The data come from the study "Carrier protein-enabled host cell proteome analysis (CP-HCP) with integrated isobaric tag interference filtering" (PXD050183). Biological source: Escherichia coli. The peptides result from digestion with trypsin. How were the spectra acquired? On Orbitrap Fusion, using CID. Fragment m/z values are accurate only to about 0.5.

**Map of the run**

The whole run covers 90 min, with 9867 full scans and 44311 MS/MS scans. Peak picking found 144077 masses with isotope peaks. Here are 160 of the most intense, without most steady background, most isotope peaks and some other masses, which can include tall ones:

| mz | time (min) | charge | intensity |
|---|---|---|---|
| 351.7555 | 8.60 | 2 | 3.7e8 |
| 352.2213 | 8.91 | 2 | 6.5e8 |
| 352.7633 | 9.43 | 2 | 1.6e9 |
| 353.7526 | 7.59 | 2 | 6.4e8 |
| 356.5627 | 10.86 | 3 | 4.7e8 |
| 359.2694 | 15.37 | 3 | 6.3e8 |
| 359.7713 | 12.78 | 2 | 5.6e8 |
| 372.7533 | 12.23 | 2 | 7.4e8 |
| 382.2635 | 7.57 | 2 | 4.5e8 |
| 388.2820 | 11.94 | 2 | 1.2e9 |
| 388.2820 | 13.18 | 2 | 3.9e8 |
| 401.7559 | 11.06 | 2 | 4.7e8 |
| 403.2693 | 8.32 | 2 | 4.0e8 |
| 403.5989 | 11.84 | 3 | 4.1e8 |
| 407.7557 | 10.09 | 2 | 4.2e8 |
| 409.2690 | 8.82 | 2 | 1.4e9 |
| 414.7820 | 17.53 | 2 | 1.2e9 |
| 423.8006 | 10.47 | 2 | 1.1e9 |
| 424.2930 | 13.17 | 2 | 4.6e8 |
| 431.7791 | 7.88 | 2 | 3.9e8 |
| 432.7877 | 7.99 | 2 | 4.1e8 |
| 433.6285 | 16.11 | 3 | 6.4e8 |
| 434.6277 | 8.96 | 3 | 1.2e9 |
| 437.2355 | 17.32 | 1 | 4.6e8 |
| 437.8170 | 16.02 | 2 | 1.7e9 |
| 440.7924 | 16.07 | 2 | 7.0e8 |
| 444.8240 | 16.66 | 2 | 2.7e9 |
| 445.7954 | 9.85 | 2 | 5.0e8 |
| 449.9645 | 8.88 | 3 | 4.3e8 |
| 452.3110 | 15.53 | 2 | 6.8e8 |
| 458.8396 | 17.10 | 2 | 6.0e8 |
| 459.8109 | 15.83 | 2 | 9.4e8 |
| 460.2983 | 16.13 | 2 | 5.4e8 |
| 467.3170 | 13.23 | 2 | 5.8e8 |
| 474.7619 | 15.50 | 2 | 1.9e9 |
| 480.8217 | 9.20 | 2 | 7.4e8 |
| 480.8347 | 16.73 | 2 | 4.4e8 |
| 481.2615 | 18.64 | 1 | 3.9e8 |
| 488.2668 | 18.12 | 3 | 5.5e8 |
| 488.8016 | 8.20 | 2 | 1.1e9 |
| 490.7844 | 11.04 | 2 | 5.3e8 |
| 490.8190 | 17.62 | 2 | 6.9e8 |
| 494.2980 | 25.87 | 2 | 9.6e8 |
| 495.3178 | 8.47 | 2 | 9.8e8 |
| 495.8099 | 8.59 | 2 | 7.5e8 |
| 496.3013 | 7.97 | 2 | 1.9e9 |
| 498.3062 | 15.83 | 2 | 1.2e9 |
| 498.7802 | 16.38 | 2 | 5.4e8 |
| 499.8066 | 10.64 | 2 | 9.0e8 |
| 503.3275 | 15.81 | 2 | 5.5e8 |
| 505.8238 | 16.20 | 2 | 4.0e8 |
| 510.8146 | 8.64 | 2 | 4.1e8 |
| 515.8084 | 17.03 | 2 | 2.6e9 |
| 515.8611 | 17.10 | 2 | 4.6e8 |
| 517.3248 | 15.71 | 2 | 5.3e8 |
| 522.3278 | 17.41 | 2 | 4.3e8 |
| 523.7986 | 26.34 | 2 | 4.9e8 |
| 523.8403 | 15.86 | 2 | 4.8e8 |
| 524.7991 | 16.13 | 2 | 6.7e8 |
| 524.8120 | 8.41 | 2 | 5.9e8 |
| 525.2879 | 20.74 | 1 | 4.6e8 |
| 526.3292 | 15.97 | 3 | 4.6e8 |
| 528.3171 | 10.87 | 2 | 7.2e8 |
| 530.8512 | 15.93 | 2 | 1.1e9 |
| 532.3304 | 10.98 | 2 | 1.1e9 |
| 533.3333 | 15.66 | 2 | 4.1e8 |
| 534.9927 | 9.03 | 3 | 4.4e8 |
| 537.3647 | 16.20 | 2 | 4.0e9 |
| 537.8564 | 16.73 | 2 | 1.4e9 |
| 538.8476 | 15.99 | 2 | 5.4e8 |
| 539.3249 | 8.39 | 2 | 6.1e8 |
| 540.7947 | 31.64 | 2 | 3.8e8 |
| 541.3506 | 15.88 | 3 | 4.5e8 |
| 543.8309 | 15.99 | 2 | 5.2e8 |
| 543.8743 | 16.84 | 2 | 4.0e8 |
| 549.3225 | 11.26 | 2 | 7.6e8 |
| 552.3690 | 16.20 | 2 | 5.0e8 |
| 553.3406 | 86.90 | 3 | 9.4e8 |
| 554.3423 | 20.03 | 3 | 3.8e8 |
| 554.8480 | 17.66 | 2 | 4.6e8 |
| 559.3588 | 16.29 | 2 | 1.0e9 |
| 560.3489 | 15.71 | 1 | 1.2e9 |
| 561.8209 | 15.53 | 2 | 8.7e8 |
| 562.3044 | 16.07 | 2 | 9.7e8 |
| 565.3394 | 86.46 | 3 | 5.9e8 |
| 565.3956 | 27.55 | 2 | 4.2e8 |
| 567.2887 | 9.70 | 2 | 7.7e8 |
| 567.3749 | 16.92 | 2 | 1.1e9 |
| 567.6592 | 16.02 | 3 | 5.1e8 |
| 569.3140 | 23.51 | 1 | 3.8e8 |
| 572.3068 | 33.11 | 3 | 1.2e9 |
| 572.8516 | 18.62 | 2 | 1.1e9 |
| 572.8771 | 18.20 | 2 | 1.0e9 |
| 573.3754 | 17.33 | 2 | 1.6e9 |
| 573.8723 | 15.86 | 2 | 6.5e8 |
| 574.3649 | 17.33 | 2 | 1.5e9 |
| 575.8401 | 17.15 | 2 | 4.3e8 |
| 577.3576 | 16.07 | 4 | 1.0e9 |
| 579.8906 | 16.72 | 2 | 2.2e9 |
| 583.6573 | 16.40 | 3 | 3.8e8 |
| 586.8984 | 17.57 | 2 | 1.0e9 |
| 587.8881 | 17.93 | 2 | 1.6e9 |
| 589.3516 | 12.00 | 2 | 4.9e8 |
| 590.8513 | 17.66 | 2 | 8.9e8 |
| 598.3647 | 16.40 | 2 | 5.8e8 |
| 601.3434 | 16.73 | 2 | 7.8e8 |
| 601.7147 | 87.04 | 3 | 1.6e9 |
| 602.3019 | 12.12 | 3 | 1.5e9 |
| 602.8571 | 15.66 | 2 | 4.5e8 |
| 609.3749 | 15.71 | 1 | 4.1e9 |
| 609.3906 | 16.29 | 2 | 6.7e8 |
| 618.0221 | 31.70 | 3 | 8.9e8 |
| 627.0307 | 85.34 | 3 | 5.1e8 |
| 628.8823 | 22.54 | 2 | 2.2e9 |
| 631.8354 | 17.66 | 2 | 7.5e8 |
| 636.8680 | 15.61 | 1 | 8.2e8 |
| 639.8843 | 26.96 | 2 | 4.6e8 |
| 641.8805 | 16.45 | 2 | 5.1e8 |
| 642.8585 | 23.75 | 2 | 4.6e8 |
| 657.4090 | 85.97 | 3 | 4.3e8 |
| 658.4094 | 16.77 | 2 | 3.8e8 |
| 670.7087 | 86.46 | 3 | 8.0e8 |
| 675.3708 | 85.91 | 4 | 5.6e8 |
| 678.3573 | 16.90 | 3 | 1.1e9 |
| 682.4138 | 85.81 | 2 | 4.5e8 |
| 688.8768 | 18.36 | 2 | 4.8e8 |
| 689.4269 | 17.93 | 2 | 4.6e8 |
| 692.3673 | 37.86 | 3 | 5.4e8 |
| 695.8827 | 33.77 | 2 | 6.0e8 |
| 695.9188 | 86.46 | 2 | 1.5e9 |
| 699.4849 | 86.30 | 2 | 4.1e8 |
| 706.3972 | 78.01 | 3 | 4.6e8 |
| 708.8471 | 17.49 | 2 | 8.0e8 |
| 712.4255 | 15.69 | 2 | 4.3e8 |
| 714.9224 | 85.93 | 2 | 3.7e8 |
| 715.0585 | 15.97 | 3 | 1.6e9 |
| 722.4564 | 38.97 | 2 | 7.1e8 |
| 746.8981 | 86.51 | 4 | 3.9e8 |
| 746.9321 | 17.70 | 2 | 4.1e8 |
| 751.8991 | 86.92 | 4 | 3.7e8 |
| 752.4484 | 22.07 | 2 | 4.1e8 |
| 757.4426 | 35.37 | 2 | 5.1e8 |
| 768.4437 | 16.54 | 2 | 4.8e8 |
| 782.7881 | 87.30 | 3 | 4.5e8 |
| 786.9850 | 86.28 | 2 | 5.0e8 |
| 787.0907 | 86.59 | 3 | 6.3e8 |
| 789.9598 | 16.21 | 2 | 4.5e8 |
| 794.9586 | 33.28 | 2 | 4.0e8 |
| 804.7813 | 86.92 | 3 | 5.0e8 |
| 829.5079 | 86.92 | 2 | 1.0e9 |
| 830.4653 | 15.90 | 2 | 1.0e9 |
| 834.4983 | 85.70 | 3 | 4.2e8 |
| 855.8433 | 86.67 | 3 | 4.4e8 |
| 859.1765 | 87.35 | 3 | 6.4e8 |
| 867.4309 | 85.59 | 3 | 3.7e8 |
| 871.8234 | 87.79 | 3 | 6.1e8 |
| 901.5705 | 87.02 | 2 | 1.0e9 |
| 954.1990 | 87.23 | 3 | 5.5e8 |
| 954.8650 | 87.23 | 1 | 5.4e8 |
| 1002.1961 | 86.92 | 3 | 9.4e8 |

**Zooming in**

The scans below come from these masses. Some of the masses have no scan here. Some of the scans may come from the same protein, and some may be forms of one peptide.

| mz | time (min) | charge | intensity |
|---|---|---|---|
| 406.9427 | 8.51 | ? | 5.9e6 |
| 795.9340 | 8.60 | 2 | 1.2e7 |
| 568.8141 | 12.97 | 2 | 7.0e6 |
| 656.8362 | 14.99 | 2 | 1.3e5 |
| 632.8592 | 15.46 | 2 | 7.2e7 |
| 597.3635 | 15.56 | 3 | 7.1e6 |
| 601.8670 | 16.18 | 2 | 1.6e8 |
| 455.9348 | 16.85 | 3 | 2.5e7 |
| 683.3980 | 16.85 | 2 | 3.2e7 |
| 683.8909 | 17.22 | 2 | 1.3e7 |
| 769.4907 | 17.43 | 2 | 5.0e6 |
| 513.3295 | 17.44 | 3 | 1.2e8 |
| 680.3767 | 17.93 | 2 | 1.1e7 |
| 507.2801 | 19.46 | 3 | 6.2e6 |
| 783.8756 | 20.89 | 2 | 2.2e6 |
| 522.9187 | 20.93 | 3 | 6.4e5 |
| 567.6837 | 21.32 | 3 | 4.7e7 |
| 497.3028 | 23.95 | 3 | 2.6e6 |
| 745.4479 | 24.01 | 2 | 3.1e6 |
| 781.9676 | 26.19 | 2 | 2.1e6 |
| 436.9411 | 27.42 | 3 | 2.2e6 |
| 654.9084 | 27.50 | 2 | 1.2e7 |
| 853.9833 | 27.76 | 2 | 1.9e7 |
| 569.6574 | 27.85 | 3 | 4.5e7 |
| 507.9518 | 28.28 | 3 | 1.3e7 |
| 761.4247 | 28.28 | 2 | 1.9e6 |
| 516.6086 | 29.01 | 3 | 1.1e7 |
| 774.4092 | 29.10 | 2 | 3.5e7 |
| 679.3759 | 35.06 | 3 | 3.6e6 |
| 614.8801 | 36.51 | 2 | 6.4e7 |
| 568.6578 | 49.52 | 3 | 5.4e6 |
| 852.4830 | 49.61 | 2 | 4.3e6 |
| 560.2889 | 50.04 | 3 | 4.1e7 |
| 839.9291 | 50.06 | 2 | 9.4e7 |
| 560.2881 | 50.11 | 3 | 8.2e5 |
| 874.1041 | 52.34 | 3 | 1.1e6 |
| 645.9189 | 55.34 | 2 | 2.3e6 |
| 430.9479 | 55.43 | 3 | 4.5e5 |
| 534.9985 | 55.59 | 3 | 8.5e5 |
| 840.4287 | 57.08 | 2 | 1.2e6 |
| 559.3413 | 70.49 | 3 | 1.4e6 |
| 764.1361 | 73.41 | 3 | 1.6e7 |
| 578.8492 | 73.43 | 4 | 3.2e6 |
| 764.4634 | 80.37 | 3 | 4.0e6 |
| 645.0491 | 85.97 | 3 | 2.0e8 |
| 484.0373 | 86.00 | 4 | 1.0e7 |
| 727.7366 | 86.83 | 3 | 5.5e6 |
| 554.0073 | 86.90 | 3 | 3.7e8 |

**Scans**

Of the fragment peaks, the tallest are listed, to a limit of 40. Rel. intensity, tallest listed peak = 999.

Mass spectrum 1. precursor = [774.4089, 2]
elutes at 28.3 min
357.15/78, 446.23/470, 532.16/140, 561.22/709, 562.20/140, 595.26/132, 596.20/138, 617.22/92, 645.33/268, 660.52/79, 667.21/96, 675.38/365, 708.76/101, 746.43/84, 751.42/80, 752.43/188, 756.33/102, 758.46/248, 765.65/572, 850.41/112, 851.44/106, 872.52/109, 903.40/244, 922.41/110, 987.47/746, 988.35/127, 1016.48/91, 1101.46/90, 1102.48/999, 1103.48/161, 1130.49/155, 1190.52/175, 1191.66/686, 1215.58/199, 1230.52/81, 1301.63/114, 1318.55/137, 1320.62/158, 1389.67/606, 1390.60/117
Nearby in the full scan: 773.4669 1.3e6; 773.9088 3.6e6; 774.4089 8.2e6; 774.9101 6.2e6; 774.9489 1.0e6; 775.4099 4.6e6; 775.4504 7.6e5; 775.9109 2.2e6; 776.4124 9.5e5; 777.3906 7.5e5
Ranking:
1. (+229.16)-GMNIINDDITGR, probability 0.99
Protein: Protein/nucleic acid deglycase 1 (hchA, P31658)
Fragment annotation: 446.23 y4, 532.16 b3, 561.22 y5, 562.20 y5 iso1, 645.33 b4, 758.46 b5, 765.65 prec-H2O++, 872.52 b6, 903.40 y8, 987.47 b7, 988.35 b7 iso1, 1016.48 y9, 1102.48 b8, 1103.48 b8 iso1, 1130.49 y10, 1215.58 b9

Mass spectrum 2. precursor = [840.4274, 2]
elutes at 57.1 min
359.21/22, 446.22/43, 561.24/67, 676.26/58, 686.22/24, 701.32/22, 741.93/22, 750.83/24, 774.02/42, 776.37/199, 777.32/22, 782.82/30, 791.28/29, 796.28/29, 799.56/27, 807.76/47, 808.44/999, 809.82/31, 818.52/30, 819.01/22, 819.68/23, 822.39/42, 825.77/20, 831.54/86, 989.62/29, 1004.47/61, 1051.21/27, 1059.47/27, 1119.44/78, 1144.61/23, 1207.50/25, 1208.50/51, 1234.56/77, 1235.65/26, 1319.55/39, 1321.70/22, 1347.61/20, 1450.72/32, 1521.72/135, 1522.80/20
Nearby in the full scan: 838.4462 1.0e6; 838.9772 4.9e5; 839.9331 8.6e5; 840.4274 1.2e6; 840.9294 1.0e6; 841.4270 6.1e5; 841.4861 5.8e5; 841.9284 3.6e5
Compared with scan 1, the neutral mass is about 132.04 Da heavier. Shared peaks include scan 1's y4 and y5. Shifted by that mass: that scan's b6 to 1004.47 (b7 here), b7 to 1119.44 (b8 here), b8 to 1234.56 (b9 here), b9 to 1347.61 (b10 here).
Ranking:
1. (+229.16)-MGMNIIN(+0.98)DDITGR, probability 0.98
Protein: Protein/nucleic acid deglycase 1 (hchA, P31658)
Fragment annotation: 446.22 y4, 561.24 y5, 676.26 y6, 776.37 b5, 777.32 b5 iso1, 791.28 y7, 831.54 prec-H2O++, 1004.47 b7, 1119.44 b8, 1234.56 b9, 1235.65 b9 iso1, 1347.61 b10

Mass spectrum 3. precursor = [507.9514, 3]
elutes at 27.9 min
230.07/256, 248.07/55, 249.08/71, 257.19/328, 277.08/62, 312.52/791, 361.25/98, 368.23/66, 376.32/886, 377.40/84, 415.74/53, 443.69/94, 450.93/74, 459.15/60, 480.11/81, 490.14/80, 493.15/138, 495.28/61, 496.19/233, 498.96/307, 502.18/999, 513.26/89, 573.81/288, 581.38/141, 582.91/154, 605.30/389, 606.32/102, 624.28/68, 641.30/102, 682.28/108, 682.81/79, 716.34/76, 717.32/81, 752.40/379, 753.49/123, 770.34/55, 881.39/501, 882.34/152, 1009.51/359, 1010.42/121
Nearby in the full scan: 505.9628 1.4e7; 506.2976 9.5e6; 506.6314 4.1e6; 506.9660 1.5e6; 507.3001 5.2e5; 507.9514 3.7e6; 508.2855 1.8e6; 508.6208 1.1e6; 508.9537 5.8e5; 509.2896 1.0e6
Ranking:
1. (+229.16)-MPFFEQHK(+229.16), probability 0.99
Protein: Protein/nucleic acid deglycase 1 (hchA, P31658)
Fragment annotation: 257.19 y2++, 361.25 b1, 376.32 y1, 377.40 y1 iso1, 459.15 y5++, 495.28 y2-H2O, 496.19 b6-H2O++ or y2-NH3, 502.18 prec-H2O+++, 513.26 y2, 573.81 b7++, 581.38 y7++, 605.30 b3, 606.32 b3 iso1, 624.28 y3-NH3, 641.30 y3, 752.40 b4, 753.49 b4 iso1, 770.34 y4, 881.39 b5, 882.34 b5 iso1, 1009.51 b6, 1010.42 b6 iso1

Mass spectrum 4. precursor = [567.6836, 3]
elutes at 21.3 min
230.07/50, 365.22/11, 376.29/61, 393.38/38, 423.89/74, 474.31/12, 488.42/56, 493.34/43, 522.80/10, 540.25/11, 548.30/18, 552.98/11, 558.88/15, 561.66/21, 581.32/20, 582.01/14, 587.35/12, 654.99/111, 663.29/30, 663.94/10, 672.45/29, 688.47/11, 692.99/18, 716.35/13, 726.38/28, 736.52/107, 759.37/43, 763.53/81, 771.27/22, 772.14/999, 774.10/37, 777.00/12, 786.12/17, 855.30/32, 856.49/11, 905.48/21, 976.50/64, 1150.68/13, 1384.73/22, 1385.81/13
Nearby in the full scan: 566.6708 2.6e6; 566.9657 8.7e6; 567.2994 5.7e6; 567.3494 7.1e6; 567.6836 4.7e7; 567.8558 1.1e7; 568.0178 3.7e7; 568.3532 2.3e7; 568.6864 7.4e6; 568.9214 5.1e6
Ranking:
1. (+229.16)-YFGEELK(+229.16)K(+229.16), probability 0.99
Protein: Protein/nucleic acid deglycase 1 (hchA, P31658)
Fragment annotation: 376.29 y1, 393.38 b1, 423.89 y3++, 488.42 y4++, 561.66 prec-H2O+++, 663.29 b7++, 726.38 b4, 855.30 b5, 856.49 b5 iso1

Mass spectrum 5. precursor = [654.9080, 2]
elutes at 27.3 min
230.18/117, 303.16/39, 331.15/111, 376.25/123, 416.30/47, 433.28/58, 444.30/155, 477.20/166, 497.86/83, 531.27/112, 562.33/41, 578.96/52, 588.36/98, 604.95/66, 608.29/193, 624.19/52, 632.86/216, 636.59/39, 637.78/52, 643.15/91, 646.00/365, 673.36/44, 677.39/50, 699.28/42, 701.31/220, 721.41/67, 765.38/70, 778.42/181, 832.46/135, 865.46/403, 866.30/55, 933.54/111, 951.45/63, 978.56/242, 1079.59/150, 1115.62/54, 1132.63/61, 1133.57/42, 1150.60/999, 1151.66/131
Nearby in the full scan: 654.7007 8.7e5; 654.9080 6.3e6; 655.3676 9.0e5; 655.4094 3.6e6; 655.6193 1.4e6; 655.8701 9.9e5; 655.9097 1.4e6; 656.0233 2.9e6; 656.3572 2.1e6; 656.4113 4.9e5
Ranking:
1. (+229.16)-TISGLMTK(+229.16), probability 0.99
Protein: Protein/nucleic acid deglycase 1 (hchA, P31658)
Fragment annotation: 303.16 a1, 331.15 b1, 376.25 y1, 416.30 a2, 433.28 y6++, 444.30 b2, 477.20 y2, 531.27 b3, 588.36 b4, 608.29 y3, 646.00 prec-H2O++, 673.36 a5, 701.31 b5, 721.41 y4, 778.42 y5, 832.46 b6, 865.46 y6, 866.30 y6 iso1, 933.54 b7, 978.56 y7

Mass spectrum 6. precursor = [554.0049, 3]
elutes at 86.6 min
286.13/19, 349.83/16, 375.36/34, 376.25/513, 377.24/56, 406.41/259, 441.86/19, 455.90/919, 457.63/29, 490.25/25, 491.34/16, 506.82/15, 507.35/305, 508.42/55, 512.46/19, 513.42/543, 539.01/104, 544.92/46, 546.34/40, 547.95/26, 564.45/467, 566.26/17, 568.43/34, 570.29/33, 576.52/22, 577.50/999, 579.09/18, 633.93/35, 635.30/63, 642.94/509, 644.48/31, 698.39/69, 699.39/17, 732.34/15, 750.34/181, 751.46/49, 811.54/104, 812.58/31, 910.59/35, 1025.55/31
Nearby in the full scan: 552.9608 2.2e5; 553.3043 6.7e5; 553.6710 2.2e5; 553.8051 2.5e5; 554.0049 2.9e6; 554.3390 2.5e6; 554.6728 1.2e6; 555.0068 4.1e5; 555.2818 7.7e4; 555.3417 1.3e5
Ranking:
1. (+229.16)-NIIQLVDAGMK(+229.16), probability 0.99
Protein: 3-hydroxy-5-phosphonooxypentane-2,4-dione thiolase (lsrF, P76143)
Fragment annotation: 376.25 y1, 377.24 y1 iso1, 406.41 b5++, 455.90 b6++, 490.25 y2-NH3, 507.35 y2, 508.42 y2 iso1, 513.42 b7++, 547.95 prec-H2O+++, 564.45 y3, 568.43 b9-H2O++, 570.29 b3, 577.50 b9++, 633.93 b10-H2O++, 635.30 y4, 642.94 b10++, 698.39 b4, 699.39 b4 iso1, 750.34 y5, 751.46 y5 iso1, 811.54 b5, 812.58 b5 iso1, 910.59 b6, 1025.55 b7

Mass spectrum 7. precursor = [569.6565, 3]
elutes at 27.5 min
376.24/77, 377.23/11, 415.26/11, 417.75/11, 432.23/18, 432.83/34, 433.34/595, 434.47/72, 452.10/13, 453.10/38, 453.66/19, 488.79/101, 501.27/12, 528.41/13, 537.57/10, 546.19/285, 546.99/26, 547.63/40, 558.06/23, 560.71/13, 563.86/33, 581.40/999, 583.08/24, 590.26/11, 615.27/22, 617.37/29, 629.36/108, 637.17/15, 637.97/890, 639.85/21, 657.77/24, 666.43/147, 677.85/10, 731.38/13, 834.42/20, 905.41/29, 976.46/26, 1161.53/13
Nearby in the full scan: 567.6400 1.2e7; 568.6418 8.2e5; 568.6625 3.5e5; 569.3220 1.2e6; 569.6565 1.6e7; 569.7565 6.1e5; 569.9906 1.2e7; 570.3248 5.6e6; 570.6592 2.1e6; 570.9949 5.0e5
Ranking:
1. (+229.16)-TGDSPFAANALGK(+229.16), probability 0.99
Protein: Protein/nucleic acid deglycase 1 (hchA, P31658)
Fragment annotation: 376.24 y1, 377.23 y1 iso1, 433.34 y2, 434.47 y2 iso1, 453.10 b7++, 488.79 b8++, 546.19 b9++ or y3, 563.86 prec-H2O+++, 581.40 b10++, 590.26 b4, 617.37 y4, 637.97 b11++, 666.43 b12++, 834.42 b6, 905.41 b7, 976.46 b8, 1161.53 b10

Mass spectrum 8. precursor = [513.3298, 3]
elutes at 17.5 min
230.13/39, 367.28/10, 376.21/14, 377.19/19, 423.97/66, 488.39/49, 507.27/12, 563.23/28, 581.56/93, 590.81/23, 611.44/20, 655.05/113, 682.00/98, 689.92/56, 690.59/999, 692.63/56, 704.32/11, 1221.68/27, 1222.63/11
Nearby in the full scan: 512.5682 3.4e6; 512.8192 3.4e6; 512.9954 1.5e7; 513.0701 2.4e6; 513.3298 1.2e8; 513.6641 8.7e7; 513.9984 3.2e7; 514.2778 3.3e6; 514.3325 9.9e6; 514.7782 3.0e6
Relative to scan 4, the neutral mass is about 163.06 Da lighter. The peaks in common include that scan's y1, y3++ and y4++. Moved by the same mass: scan 4's b4 to 563.23 (b3 here).
Ranking:
1. (+229.16)-FGEELK(+229.16)K(+229.16), probability 0.90
Protein: Protein/nucleic acid deglycase 1 (hchA, P31658)
Fragment annotation: 376.21 y1, 377.19 b1, 423.97 y3++, 488.39 y4++, 563.23 b3, 581.56 y6++

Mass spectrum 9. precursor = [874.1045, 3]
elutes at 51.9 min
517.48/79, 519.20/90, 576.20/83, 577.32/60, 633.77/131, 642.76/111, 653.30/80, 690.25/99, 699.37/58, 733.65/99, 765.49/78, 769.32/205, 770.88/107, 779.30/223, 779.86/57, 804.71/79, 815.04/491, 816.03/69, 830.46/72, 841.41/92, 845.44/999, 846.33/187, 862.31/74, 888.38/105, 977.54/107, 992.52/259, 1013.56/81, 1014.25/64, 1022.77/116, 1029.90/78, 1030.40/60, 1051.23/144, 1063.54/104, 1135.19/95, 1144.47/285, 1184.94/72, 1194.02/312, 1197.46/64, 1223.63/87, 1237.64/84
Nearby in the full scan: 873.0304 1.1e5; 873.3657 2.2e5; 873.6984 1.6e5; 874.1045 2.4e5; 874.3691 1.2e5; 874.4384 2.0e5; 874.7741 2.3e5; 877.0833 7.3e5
Ranking:
1. (+229.16)-HGDNPLNGYSIC(+57.02)AFPDAADK(+229.16), probability 0.99
Protein: Protein/nucleic acid deglycase 1 (hchA, P31658)
Fragment annotation: 642.76 b10++, 653.30 b4, 699.37 b11++, 779.30 b12++, 815.04 b13++, 845.44 y6, 846.33 y6 iso1, 888.38 b14++, 977.54 b7, 992.52 y7, 1029.90 b17++, 1063.54 y8, 1197.46 b9, 1223.63 y9

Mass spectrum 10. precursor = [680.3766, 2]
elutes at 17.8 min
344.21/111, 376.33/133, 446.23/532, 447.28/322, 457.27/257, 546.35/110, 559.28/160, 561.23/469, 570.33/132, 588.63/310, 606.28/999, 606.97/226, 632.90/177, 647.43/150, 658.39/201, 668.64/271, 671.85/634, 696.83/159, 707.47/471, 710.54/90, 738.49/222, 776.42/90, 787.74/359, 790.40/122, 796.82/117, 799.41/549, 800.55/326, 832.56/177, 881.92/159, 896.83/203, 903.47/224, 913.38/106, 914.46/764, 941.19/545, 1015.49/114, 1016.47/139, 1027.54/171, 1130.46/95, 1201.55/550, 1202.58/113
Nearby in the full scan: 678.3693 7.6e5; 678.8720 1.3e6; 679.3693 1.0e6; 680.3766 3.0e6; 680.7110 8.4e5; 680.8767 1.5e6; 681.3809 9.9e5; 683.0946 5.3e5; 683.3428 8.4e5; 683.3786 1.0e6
Relative to scan 1, the neutral mass is about 188.06 Da lighter. Recurring here: that scan's y4, y5, y8 and y9. Moved by the same mass: scan 1's b3 to 344.21 (b1 here), b4 to 457.27 (b2 here), b5 to 570.33 (b3 here), b7 to 799.41 (b5 here), b8 to 914.46 (b6 here).
Ranking:
1. (+229.16)-NIINDDITGR, probability 0.99
Protein: Protein/nucleic acid deglycase 1 (hchA, P31658)
Fragment annotation: 344.21 b1, 446.23 y4, 457.27 b2, 561.23 y5, 570.33 b3, 658.39 y6-H2O, 790.40 y7, 799.41 b5, 800.55 b5 iso1, 903.47 y8, 914.46 b6, 1016.47 y9, 1027.54 b7

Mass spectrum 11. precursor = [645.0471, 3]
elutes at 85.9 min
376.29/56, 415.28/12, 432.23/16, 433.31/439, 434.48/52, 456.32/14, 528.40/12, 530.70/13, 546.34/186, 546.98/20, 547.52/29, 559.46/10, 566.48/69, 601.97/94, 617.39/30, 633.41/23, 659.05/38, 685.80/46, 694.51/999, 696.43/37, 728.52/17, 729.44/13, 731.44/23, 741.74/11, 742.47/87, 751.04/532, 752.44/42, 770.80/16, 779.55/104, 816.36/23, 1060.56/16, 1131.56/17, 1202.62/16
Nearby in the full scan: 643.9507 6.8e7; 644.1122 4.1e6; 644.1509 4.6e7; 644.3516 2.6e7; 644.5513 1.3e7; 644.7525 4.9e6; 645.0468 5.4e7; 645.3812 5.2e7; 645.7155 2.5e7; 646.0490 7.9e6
Against scan 7, this peptide measures about 226.17 Da heavier. The peaks in common include that scan's y1, y2 and y4. Shifted by that mass, divided by the ion's charge: scan 7's b4 to 816.36 (b6 here), b6 to 1060.56 (b8 here), b7 to 1131.56 (b9 here), b7++ to 566.48 (b9++ here), b8 to 1202.62 (b10 here).
Ranking:
1. (+229.16)-LLTGDSPFAANALGK(+229.16), probability 0.99
Protein: Protein/nucleic acid deglycase 1 (hchA, P31658)
Fragment annotation: 376.29 y1, 433.31 y2, 434.48 y2 iso1, 456.32 b2, 546.34 y3, 566.48 b9++, 601.97 b10++, 617.39 y4, 659.05 b11++, 694.51 b12++, 731.44 y5, 751.04 b13++, 779.55 b14++, 816.36 b6, 1060.56 b8, 1131.56 b9, 1202.62 b10

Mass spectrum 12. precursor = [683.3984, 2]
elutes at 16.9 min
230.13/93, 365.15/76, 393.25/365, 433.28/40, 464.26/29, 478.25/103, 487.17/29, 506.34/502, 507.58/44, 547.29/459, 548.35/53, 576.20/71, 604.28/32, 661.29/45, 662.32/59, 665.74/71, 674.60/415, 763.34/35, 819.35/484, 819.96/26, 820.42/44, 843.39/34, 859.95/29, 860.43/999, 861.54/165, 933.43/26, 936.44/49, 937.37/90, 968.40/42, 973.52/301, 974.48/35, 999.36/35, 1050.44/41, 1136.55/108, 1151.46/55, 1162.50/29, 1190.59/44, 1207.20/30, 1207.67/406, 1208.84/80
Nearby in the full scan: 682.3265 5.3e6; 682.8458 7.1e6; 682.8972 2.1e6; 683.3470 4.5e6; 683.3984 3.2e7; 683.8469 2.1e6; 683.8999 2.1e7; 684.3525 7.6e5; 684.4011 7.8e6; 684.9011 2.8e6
Ranking:
1. (+229.16)-YLPTDNGK(+229.16), probability 0.99
Protein: Protein/nucleic acid deglycase 1 (hchA, P31658)
Fragment annotation: 365.15 a1, 393.25 b1, 433.28 y2, 478.25 a2, 487.17 y7++, 506.34 b2, 547.29 y3, 548.35 y3 iso1, 662.32 y4, 674.60 prec-H2O++, 763.34 y5, 819.35 b5, 843.39 y6-NH3, 860.43 y6, 861.54 y6 iso1, 933.43 b6, 973.52 y7, 974.48 y7 iso1

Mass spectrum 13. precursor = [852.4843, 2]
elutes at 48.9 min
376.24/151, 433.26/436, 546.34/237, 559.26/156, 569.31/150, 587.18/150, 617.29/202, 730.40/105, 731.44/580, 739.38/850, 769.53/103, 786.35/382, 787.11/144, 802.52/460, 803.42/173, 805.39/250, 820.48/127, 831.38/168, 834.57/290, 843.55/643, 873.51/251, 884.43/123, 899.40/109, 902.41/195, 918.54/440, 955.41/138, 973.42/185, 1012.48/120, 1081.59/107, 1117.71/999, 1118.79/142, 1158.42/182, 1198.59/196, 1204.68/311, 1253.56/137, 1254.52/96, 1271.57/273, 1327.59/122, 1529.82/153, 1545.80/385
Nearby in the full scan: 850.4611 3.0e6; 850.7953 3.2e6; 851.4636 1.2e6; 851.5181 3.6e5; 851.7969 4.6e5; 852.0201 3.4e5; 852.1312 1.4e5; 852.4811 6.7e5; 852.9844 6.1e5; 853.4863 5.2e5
Against scan 11, this peptide measures about 229.17 Da lighter. Shared peaks include that scan's y1, y2, y3, y4 and y5. Moved by the same mass: scan 11's b6 to 587.18, b8 to 831.38, b9 to 902.41, b10 to 973.42.
Ranking:
1. LLTGDSPFAANALGK(+229.16), probability 0.99
Protein: Protein/nucleic acid deglycase 1 (hchA, P31658)
Fragment annotation: 376.24 y1, 433.26 y2, 546.34 y3, 559.26 a6 or y9++, 569.31 b6-H2O, 587.18 b6, 617.29 y4, 730.40 y13-H2O++, 731.44 y5, 739.38 y13++, 802.52 y6, 803.42 y6 iso1, 831.38 b8, 843.55 prec-H2O++, 873.51 y7, 884.43 b9-H2O, 902.41 b9, 955.41 b10-H2O, 973.42 b10, 1117.71 y9, 1118.79 y9 iso1, 1158.42 b12, 1204.68 y10, 1253.56 b13-H2O, 1254.52 b13-H2O iso1, 1271.57 b13

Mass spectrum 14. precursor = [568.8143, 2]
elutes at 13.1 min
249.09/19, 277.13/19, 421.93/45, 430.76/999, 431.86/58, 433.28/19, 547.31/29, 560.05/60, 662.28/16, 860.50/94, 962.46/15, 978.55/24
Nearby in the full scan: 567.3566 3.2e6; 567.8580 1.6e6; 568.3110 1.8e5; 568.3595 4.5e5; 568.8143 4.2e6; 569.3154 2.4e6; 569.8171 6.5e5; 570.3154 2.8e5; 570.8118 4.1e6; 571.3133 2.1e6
Compared with scan 12, this peptide measures about 229.17 Da lighter. The peaks in common include that scan's y2, y3 and y6. Shifted by that mass: that scan's b2 to 277.13.
Ranking:
1. YLPTDNGK(+229.16), probability 0.99
Protein: Protein/nucleic acid deglycase 1 (hchA, P31658)
Fragment annotation: 249.09 a2, 277.13 b2, 421.93 y6-H2O++, 430.76 y6++, 433.28 y2, 547.31 y3, 560.05 prec-H2O++, 860.50 y6

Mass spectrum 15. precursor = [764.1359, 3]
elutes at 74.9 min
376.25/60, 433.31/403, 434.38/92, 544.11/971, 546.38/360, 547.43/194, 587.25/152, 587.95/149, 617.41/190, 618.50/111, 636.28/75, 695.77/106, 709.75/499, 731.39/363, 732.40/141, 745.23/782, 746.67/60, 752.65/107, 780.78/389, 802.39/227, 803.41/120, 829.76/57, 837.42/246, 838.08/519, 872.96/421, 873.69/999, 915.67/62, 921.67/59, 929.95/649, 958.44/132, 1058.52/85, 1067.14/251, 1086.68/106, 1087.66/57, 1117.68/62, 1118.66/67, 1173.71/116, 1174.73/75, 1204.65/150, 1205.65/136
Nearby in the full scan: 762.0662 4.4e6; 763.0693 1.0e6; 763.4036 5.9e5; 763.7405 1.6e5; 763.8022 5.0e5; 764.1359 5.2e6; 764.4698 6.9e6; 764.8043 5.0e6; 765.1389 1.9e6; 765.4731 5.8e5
Relative to scan 11, this peptide measures about 357.27 Da heavier. Recurring here: that scan's y1, y2, y3, y4 and y5. Shifted by that mass, divided by the ion's charge: that scan's b6 to 1173.71 (b7 here), b9++ to 745.23 (b10++ here), b10++ to 780.78 (b11++ here), b11++ to 837.42 (b12++ here), b12++ to 872.96 (b13++ here).
Ranking:
1. (+229.16)-K(+229.16)LLTGDSPFAANALGK(+229.16), probability 0.99
Protein: Protein/nucleic acid deglycase 1 (hchA, P31658)
Fragment annotation: 376.25 y1, 433.31 y2, 434.38 y2 iso1, 544.11 b6++, 546.38 y3, 587.25 b7++ or b1, 617.41 y4, 636.28 b8++, 709.75 b9++, 731.39 y5, 732.40 y5 iso1, 745.23 b10++, 780.78 b11++, 802.39 y6, 803.41 y6 iso1, 837.42 b12++, 872.96 b13++, 929.95 b14++, 958.44 b15++, 1086.68 b6, 1087.66 b6 iso1, 1117.68 y9, 1173.71 b7, 1174.73 b7 iso1, 1204.65 y10, 1205.65 y10 iso1

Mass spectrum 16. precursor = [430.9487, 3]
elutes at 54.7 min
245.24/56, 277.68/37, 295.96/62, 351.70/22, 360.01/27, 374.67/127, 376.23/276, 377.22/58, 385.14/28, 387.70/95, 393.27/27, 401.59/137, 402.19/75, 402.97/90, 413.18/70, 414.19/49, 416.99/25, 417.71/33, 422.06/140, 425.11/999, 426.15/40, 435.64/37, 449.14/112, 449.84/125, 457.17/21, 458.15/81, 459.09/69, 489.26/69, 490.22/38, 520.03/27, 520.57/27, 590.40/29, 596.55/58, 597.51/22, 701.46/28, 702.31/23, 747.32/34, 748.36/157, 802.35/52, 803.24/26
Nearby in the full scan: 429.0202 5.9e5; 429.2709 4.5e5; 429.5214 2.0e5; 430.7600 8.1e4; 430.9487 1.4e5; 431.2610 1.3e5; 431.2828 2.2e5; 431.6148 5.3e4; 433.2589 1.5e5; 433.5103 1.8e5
Ranking:
1. (+229.16)-NIPFTLK(+229.16), probability 0.90
Protein: 3-hydroxy-5-phosphonooxypentane-2,4-dione thiolase (lsrF, P76143)
Fragment annotation: 376.23 y1, 377.22 y1 iso1, 401.59 b5++, 417.71 y5++, 425.11 prec-H2O+++, 449.14 b6-H2O++, 457.17 b2, 458.15 b6++, 489.26 y2, 590.40 y3, 701.46 b4, 802.35 b5, 803.24 b5 iso1

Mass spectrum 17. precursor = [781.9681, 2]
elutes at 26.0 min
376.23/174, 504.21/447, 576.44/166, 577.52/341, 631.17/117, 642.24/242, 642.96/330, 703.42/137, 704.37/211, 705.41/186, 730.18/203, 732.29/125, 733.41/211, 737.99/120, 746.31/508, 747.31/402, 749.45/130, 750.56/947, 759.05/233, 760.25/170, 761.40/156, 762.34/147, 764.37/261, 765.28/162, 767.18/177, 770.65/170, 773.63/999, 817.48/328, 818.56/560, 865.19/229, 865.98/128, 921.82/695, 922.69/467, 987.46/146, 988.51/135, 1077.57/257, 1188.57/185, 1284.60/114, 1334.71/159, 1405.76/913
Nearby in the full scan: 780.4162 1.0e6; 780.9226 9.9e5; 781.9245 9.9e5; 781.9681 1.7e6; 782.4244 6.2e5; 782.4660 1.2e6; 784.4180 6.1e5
Ranking:
1. (+229.16)-GSIGSDLGASIK(+229.16), probability 0.65
Protein: Sec-independent protein translocase protein TatA (tatA, P69430), if the peptide is right
Fragment annotation: 376.23 y1, 576.44 y3, 631.17 b5, 704.37 y5, 746.31 b6, 817.48 y6, 987.46 b9

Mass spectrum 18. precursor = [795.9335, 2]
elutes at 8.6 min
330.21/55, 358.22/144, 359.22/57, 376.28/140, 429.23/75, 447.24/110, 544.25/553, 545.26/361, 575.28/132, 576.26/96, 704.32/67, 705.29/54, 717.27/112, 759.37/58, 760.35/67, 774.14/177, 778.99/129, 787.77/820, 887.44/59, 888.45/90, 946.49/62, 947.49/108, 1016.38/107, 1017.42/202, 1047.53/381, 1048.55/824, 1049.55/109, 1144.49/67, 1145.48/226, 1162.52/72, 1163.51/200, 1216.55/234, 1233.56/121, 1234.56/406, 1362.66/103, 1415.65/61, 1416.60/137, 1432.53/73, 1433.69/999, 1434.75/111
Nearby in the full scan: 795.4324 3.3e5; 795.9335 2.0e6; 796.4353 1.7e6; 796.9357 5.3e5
Ranking:
1. (+229.16)-QADTNQEQAK(+229.16), probability 0.99
Protein: Sec-independent protein translocase protein TatA (tatA, P69430)
Fragment annotation: 330.21 a1, 358.22 b1, 376.28 y1, 447.24 y2, 544.25 b3, 575.28 y3, 704.32 y4, 759.37 b5, 787.77 prec-NH3++, 887.44 b6, 946.49 y6, 1016.38 b7, 1047.53 y7, 1145.48 y8-NH3, 1162.52 y8, 1216.55 y9-NH3, 1233.56 y9

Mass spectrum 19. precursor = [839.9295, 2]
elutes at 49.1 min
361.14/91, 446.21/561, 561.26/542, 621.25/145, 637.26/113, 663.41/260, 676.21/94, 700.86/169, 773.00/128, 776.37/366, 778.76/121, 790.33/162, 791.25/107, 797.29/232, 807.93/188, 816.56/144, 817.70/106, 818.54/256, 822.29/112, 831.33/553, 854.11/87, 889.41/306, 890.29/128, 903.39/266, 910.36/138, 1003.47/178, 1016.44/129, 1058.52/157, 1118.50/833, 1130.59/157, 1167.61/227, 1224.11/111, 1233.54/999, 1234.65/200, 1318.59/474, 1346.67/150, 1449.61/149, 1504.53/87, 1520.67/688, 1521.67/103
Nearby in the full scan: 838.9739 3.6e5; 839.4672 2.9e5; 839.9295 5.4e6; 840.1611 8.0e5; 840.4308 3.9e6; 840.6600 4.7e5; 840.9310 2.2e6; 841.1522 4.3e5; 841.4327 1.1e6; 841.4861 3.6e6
Compared with scan 2, the neutral mass is about 1.00 Da lighter. Recurring here: scan 2's b5, y4, y5 and y6.
Ranking:
1. (+229.16)-MGMNIINDDITGR, probability 0.99
Protein: Protein/nucleic acid deglycase 1 (hchA, P31658)
Fragment annotation: 361.14 b1, 446.21 y4, 561.26 y5, 663.41 b4, 676.21 y6, 776.37 b5, 790.33 y7, 791.25 y7 iso1, 889.41 b6, 890.29 b6 iso1, 903.39 y8, 1003.47 b7, 1016.44 y9, 1118.50 b8, 1130.59 y10, 1233.54 b9, 1234.65 b9 iso1, 1318.59 y12, 1346.67 b10

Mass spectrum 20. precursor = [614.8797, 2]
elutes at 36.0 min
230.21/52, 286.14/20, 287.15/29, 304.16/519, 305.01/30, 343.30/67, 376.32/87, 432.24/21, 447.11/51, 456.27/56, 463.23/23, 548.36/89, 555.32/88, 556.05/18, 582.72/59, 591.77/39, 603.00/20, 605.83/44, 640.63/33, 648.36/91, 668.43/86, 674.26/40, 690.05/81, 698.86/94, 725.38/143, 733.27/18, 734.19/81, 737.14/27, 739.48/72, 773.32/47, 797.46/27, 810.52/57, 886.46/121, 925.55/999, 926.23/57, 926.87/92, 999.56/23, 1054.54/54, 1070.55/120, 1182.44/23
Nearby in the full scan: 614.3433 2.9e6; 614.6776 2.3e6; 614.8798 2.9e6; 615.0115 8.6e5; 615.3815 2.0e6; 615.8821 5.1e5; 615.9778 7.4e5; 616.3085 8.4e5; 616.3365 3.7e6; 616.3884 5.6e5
Ranking:
1. (+229.16)-ILVIAADER, probability 0.99
Protein: Protein/nucleic acid deglycase 1 (hchA, P31658)
Fragment annotation: 286.14 y2-H2O, 287.15 y2-NH3, 304.16 y2, 343.30 b1, 456.27 b2, 555.32 b3, 605.83 prec-H2O++, 668.43 b4, 674.26 y6, 739.48 b5, 773.32 y7, 810.52 b6, 886.46 y8, 925.55 b7, 1054.54 b8

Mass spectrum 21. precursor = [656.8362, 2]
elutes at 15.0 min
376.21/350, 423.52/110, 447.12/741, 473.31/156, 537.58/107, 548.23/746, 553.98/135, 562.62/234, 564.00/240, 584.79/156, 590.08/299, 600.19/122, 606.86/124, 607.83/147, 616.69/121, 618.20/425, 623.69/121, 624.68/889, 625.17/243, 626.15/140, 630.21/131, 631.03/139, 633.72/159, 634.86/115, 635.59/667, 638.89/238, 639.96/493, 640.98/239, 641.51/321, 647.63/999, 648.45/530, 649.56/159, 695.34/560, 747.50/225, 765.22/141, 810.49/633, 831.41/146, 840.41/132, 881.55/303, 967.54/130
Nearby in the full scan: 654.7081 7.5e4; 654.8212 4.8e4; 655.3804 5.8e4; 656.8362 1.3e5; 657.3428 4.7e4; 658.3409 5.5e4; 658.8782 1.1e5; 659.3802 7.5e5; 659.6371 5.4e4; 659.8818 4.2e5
Ranking:
1. TSQDADFTAK(+229.16), probability 0.99
Protein: Sec-independent protein translocase protein TatA (tatA, P69430)
Fragment annotation: 376.21 y1, 447.12 y2, 548.23 y3, 600.19 b6-H2O, 618.20 b6, 647.63 prec-H2O++, 695.34 y4, 765.22 b7, 810.49 y5, 881.55 y6

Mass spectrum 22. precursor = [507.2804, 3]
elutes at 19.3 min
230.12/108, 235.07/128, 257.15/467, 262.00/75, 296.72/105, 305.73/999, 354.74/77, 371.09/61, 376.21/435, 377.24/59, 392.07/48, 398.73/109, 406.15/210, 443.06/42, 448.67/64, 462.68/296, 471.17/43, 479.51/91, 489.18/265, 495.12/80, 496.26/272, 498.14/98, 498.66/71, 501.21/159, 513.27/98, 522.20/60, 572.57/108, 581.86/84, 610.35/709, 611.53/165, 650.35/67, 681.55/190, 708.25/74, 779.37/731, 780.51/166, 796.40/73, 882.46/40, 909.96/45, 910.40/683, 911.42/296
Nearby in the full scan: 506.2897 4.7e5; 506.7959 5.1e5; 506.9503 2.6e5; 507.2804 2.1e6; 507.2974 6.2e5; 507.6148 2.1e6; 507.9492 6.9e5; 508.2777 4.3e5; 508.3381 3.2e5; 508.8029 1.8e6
Ranking:
1. (+229.16)-EYWAMPHK(+229.16), probability 0.99
Protein: Protein/nucleic acid deglycase 1 (hchA, P31658)
Fragment annotation: 257.15 y2++, 305.73 y3++, 371.09 y4++, 376.21 y1, 377.24 y1 iso1, 496.26 y2-NH3, 501.21 prec-H2O+++, 513.27 y2, 522.20 b2, 610.35 y3, 611.53 y3 iso1, 708.25 b3, 779.37 b4, 780.51 b4 iso1, 910.40 b5, 911.42 b5 iso1

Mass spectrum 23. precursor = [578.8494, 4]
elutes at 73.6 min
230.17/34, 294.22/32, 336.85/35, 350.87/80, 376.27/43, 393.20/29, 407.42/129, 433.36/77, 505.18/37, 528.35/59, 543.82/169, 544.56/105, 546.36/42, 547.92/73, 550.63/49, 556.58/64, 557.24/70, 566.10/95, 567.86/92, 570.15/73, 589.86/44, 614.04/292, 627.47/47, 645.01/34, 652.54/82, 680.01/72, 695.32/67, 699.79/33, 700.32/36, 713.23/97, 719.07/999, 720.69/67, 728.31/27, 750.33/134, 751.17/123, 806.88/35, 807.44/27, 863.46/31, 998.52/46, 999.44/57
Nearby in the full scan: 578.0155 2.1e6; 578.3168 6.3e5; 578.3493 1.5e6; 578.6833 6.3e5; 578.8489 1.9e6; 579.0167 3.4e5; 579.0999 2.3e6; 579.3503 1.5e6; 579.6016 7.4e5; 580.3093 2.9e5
Ranking: not identified

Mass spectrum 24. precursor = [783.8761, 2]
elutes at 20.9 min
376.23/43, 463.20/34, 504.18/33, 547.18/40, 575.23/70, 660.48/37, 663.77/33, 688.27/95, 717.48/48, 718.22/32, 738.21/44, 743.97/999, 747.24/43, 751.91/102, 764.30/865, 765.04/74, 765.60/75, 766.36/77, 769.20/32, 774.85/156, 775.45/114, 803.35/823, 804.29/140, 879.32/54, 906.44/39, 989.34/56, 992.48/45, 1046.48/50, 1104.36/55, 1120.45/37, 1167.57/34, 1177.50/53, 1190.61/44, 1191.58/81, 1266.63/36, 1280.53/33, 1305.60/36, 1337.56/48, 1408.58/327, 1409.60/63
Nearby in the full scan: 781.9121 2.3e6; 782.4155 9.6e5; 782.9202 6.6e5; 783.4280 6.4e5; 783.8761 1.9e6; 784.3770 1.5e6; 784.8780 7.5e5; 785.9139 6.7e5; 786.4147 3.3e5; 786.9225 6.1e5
Ranking:
1. (+229.16)-GC(+57.02)GALDWGMQSR, probability 0.99
Protein: 3-hydroxy-5-phosphonooxypentane-2,4-dione thiolase (lsrF, P76143)
Fragment annotation: 547.18 a4, 575.23 b4, 688.27 b5, 747.24 y6-NH3, 764.30 y6, 774.85 prec-H2O++, 803.35 b6, 804.29 b6 iso1, 879.32 y7, 989.34 b7, 992.48 y8, 1120.45 y10, 1177.50 b9, 1280.53 y11, 1305.60 b10

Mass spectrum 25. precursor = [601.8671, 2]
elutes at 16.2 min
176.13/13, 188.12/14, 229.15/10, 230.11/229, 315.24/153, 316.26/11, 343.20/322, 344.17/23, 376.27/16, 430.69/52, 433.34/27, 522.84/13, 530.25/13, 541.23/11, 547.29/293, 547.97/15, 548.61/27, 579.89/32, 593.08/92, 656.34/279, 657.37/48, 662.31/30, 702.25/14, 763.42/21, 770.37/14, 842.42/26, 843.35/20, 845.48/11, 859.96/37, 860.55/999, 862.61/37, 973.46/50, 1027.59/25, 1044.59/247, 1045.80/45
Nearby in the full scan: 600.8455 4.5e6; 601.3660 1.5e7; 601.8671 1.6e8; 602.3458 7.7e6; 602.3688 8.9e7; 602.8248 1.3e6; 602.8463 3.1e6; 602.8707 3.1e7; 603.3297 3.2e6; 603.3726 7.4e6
Compared with scan 14, the neutral mass is about 66.11 Da heavier. The peaks in common include that scan's y2, y3, y6 and y6++. Moved by the same mass: that scan's b2 to 343.20 (b1 here).
Ranking:
1. (+229.16)-LPTDNGK(+229.16), probability 0.99
Protein: Protein/nucleic acid deglycase 1 (hchA, P31658)
Fragment annotation: 315.24 a1, 343.20 b1, 376.27 y1, 430.69 y6++, 433.34 y2, 547.29 y3, 593.08 prec-H2O++, 656.34 b4, 657.37 b4 iso1, 662.31 y4, 763.42 y5, 770.37 b5, 842.42 y6-H2O, 860.55 y6

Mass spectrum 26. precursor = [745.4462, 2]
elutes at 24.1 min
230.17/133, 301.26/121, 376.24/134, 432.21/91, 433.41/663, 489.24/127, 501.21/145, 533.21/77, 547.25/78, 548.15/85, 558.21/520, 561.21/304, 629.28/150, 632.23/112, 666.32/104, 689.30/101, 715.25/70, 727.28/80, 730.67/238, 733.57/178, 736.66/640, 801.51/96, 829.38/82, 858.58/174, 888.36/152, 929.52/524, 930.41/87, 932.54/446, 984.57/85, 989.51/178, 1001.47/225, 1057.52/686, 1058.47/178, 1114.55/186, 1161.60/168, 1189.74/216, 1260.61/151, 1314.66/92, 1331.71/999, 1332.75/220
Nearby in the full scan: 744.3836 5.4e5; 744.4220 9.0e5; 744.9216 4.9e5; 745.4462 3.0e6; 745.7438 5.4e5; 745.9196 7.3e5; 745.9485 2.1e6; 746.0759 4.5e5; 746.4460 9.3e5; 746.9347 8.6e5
Ranking:
1. (+229.16)-AAEMGAQIIK(+229.16), probability 0.99
Protein: 3-hydroxy-5-phosphonooxypentane-2,4-dione thiolase (lsrF, P76143)
Fragment annotation: 301.26 b1, 376.24 y1, 489.24 y2, 501.21 b3, 632.23 b4, 689.30 b5, 736.66 prec-H2O++, 801.51 y5, 858.58 y6, 888.36 b7, 989.51 y7, 1001.47 b8, 1114.55 b9, 1189.74 y9

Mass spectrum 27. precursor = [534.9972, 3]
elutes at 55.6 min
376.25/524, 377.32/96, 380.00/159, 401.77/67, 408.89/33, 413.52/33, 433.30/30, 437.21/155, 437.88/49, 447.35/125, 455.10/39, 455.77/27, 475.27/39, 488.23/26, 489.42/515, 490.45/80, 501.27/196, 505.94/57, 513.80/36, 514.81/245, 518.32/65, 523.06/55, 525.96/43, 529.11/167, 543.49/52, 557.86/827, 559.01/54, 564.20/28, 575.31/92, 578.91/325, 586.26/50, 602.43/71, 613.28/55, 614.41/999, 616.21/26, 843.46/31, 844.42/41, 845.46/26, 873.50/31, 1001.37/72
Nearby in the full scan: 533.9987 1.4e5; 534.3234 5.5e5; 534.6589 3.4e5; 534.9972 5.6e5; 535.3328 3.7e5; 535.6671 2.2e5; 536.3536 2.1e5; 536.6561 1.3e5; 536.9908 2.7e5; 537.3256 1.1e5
Ranking:
1. (+229.16)-IAAEMGAQIIK(+229.16), probability 0.99
Protein: 3-hydroxy-5-phosphonooxypentane-2,4-dione thiolase (lsrF, P76143)
Fragment annotation: 376.25 y1, 377.32 y1 iso1, 437.21 b7++, 489.42 y2, 490.45 y2 iso1, 501.27 b8++, 529.11 prec-H2O+++, 557.86 b9++, 602.43 y3, 614.41 b4 or b10++, 873.50 b7

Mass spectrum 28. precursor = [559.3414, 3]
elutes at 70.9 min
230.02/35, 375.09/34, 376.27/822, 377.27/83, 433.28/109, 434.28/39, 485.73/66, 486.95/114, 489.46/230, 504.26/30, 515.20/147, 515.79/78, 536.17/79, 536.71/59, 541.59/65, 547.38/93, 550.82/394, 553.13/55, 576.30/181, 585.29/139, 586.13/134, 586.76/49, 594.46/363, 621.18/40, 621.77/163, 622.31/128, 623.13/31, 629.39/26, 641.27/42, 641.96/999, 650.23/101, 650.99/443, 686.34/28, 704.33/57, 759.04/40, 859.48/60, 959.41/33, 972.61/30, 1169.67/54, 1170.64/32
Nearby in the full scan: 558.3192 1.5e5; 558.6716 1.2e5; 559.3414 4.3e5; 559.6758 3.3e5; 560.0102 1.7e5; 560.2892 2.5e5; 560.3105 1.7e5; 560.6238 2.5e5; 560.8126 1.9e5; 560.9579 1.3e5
Ranking:
1. (+229.16)-LGSIGSDLGASIK(+229.16), probability 0.99
Protein: Sec-independent protein translocase protein TatA (tatA, P69430)
Fragment annotation: 376.27 y1, 377.27 y1 iso1, 486.95 b8++, 489.46 y2, 515.20 b9++, 550.82 b10++, 576.30 y3, 585.29 b11-H2O++, 594.46 b11++, 641.96 b12-H2O++, 650.99 b12++, 686.34 y5-H2O, 704.33 y5, 859.48 b7, 972.61 b8, 1169.67 b11-H2O, 1170.64 b11-H2O iso1

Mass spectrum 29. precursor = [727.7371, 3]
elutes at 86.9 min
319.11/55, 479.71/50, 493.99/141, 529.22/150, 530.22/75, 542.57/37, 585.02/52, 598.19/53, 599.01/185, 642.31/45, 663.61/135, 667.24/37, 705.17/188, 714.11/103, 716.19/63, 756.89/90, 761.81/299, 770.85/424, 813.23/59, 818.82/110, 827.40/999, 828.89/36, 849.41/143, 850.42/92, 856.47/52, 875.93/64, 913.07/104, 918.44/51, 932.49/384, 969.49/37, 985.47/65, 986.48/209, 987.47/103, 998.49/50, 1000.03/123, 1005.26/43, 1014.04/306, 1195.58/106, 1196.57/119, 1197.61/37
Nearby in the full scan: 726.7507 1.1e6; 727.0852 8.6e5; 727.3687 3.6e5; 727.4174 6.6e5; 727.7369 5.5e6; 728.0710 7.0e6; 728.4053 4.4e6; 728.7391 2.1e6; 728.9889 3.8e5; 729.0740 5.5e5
Ranking:
1. (+229.16)-LFSTGNHPIETLLPLYH, probability 0.99
Protein: Protein/nucleic acid deglycase 1 (hchA, P31658)
Fragment annotation: 319.11 y2, 493.99 b7++, 529.22 y4, 599.01 b9++, 642.31 y5, 663.61 b10++, 714.11 b11++, 761.81 b12-NH3++ or b12-H2O++, 770.85 b12++, 827.40 b13++, 849.41 b6, 850.42 b6 iso1, 856.47 y7, 875.93 b14++, 932.49 b15++, 969.49 b7-NH3, 985.47 y8, 986.48 b7, 987.47 b7 iso1, 1014.04 b16++, 1195.58 y10, 1196.57 b9, 1197.61 b9 iso1

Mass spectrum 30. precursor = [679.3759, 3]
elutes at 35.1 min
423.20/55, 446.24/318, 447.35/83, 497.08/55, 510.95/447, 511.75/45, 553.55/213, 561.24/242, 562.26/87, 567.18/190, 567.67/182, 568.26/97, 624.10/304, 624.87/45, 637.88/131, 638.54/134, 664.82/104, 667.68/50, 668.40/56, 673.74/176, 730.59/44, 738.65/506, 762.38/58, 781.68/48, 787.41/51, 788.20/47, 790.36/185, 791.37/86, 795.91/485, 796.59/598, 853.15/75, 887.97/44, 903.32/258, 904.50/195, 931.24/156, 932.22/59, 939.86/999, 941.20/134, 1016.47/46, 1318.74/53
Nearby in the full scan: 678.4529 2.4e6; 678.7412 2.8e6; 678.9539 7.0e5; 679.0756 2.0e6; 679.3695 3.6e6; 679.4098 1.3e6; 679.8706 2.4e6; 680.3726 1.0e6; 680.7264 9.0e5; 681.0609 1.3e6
Compared with scan 19, the neutral mass is about 357.26 Da heavier. Shared peaks include that scan's y4, y5, y7, y8, y9 and y12.
Ranking:
1. (+229.16)-K(+229.16)MGMNIINDDITGR, probability 0.99
Protein: Protein/nucleic acid deglycase 1 (hchA, P31658)
Fragment annotation: 446.24 y4, 447.35 y4 iso1, 510.95 b5++, 561.24 y5, 562.26 y5 iso1, 567.18 b6++, 624.10 b7++, 673.74 prec-H2O+++, 738.65 b9++, 790.36 y7, 791.37 y7 iso1, 795.91 b10++, 903.32 y8, 931.24 b13++, 1016.47 y9, 1318.74 y12

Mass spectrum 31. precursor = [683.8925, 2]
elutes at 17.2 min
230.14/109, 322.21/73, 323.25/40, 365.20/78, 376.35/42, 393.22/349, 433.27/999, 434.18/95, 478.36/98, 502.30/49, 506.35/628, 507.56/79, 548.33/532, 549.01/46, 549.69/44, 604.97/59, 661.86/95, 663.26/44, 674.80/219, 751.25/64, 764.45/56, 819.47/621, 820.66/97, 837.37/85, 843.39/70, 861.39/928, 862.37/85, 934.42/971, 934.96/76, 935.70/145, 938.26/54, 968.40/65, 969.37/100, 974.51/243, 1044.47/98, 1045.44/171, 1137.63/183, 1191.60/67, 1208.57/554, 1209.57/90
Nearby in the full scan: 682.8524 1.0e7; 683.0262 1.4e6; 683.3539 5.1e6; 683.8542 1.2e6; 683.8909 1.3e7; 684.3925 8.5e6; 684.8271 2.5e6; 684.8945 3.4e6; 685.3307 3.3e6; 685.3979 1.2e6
Against scan 12, this peptide measures about 0.99 Da heavier. Shared peaks include that scan's b1, b2, b5 and y2.
Ranking:
1. (+229.16)-YLPTDN(+0.98)GK(+229.16), probability 0.99
Protein: Protein/nucleic acid deglycase 1 (hchA, P31658)
Fragment annotation: 365.20 a1, 376.35 y1, 393.22 b1, 433.27 y2, 434.18 y2 iso1, 478.36 a2, 506.35 b2, 548.33 y3, 663.26 y4, 674.80 prec-H2O++, 764.45 y5, 819.47 b5, 820.66 b5 iso1, 843.39 y6-H2O, 861.39 y6, 862.37 y6 iso1, 934.42 b6, 974.51 y7

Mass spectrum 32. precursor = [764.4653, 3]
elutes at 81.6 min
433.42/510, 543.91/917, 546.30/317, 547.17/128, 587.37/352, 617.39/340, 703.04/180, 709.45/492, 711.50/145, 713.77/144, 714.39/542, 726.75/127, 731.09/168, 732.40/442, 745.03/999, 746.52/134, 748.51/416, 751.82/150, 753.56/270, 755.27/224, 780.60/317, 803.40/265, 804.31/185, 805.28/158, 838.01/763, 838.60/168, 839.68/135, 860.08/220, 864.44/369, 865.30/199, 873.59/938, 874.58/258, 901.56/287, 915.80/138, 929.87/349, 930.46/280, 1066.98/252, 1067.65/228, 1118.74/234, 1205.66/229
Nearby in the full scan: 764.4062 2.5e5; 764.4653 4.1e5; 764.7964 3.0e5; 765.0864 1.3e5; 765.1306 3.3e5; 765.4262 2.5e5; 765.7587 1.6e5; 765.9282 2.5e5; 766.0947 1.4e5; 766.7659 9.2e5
Relative to scan 15, this peptide measures about 0.99 Da heavier. Shared peaks include that scan's b6++, b9++, b10++, b11++, b14++, y2, y3 and y4.
Ranking:
1. (+229.16)-K(+229.16)LLTGDSPFAAN(+0.98)ALGK(+229.16), probability 0.99
Protein: Protein/nucleic acid deglycase 1 (hchA, P31658)
Fragment annotation: 433.42 y2, 543.91 b6++, 546.30 y3, 547.17 y3 iso1, 587.37 b1, 617.39 y4, 709.45 b9++, 714.39 y5-H2O, 731.09 y13-H2O++, 732.40 y5, 745.03 b10++, 780.60 b11++, 803.40 y6, 838.01 b12++, 864.44 b13-H2O++, 873.59 b13++, 929.87 b14++, 1118.74 y9, 1205.66 y10

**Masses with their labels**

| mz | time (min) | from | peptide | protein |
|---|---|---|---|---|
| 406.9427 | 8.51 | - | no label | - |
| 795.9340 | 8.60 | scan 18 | (+229.16)-QADTNQEQAK(+229.16) | tatA |
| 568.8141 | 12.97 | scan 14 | YLPTDNGK(+229.16) | hchA |
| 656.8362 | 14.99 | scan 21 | TSQDADFTAK(+229.16) | tatA |
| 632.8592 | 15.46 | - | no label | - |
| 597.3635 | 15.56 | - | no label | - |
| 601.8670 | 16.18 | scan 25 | (+229.16)-LPTDNGK(+229.16) | hchA |
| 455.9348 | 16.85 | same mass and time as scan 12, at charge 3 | (+229.16)-YLPTDNGK(+229.16) | hchA |
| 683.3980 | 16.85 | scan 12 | (+229.16)-YLPTDNGK(+229.16) | hchA |
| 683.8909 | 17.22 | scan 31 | (+229.16)-YLPTDN(+0.98)GK(+229.16) | hchA |
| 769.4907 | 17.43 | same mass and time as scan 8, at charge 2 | (+229.16)-FGEELK(+229.16)K(+229.16) | hchA |
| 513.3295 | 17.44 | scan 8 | (+229.16)-FGEELK(+229.16)K(+229.16) | hchA |
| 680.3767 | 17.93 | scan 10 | (+229.16)-NIINDDITGR | hchA |
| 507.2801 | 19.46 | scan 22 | (+229.16)-EYWAMPHK(+229.16) | hchA |
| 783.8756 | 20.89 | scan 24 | (+229.16)-GC(+57.02)GALDWGMQSR | lsrF |
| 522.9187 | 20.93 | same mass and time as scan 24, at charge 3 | (+229.16)-GC(+57.02)GALDWGMQSR | lsrF |
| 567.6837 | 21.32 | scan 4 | (+229.16)-YFGEELK(+229.16)K(+229.16) | hchA |
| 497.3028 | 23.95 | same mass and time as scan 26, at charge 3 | (+229.16)-AAEMGAQIIK(+229.16) | lsrF |
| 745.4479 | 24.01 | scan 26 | (+229.16)-AAEMGAQIIK(+229.16) | lsrF |
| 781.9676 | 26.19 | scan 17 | (+229.16)-GSIGSDLGASIK(+229.16) (uncertain) | tatA, if the peptide is right |
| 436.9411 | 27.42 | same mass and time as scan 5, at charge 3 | (+229.16)-TISGLMTK(+229.16) | hchA |
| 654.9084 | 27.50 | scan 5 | (+229.16)-TISGLMTK(+229.16) | hchA |
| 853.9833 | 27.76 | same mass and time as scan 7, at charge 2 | (+229.16)-TGDSPFAANALGK(+229.16) | hchA |
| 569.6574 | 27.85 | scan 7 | (+229.16)-TGDSPFAANALGK(+229.16) | hchA |
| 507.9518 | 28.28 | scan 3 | (+229.16)-MPFFEQHK(+229.16) | hchA |
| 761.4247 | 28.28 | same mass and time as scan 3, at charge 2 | (+229.16)-MPFFEQHK(+229.16) | hchA |
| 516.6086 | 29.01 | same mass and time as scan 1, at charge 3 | (+229.16)-GMNIINDDITGR | hchA |
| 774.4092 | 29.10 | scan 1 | (+229.16)-GMNIINDDITGR | hchA |
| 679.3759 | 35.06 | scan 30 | (+229.16)-K(+229.16)MGMNIINDDITGR | hchA |
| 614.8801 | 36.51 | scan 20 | (+229.16)-ILVIAADER | hchA |
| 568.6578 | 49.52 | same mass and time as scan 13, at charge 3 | LLTGDSPFAANALGK(+229.16) | hchA |
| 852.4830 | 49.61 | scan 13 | LLTGDSPFAANALGK(+229.16) | hchA |
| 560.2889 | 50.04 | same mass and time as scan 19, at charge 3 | (+229.16)-MGMNIINDDITGR | hchA |
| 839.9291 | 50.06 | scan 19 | (+229.16)-MGMNIINDDITGR | hchA |
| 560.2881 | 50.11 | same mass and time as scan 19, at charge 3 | (+229.16)-MGMNIINDDITGR | hchA |
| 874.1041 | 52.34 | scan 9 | (+229.16)-HGDNPLNGYSIC(+57.02)AFPDAADK(+229.16) | hchA |
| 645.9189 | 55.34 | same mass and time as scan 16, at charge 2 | (+229.16)-NIPFTLK(+229.16) | lsrF |
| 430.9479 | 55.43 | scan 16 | (+229.16)-NIPFTLK(+229.16) | lsrF |
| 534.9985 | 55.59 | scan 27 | (+229.16)-IAAEMGAQIIK(+229.16) | lsrF |
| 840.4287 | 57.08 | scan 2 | (+229.16)-MGMNIIN(+0.98)DDITGR | hchA |
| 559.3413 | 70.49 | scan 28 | (+229.16)-LGSIGSDLGASIK(+229.16) | tatA |
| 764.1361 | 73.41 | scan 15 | (+229.16)-K(+229.16)LLTGDSPFAANALGK(+229.16) | hchA |
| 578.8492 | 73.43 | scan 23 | no label | - |
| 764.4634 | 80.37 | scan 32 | (+229.16)-K(+229.16)LLTGDSPFAAN(+0.98)ALGK(+229.16) | hchA |
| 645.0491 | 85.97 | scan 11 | (+229.16)-LLTGDSPFAANALGK(+229.16) | hchA |
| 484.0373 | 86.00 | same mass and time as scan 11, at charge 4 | (+229.16)-LLTGDSPFAANALGK(+229.16) | hchA |
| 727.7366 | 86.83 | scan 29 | (+229.16)-LFSTGNHPIETLLPLYH | hchA |
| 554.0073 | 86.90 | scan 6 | (+229.16)-NIIQLVDAGMK(+229.16) | lsrF |

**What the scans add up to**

- Scans 1, 2, 3, 4, 5, 7, 8, 9, 10, 11, 12, 13, 14, 15, 19, 20, 22, 25, 29, 30, 31 and 32: 17 peptides of Protein/nucleic acid deglycase 1 (hchA, P31658). These scans cover residues 51-84, 96-103, 105-112, 117-124, 196-215, 230-250 and 256-271 of its 283 residues.
- Scans 6, 16, 24, 26 and 27: 5 peptides of 3-hydroxy-5-phosphonooxypentane-2,4-dione thiolase (lsrF, P76143). These scans cover residues 21-39, 155-165 and 193-203 of its 291 residues.
- Scans 18, 21 and 28: 3 peptides of Sec-independent protein translocase protein TatA (tatA, P69430). These scans cover residues 25-37, 53-62 and 68-77 of its 89 residues. Scan 17 may belong here too.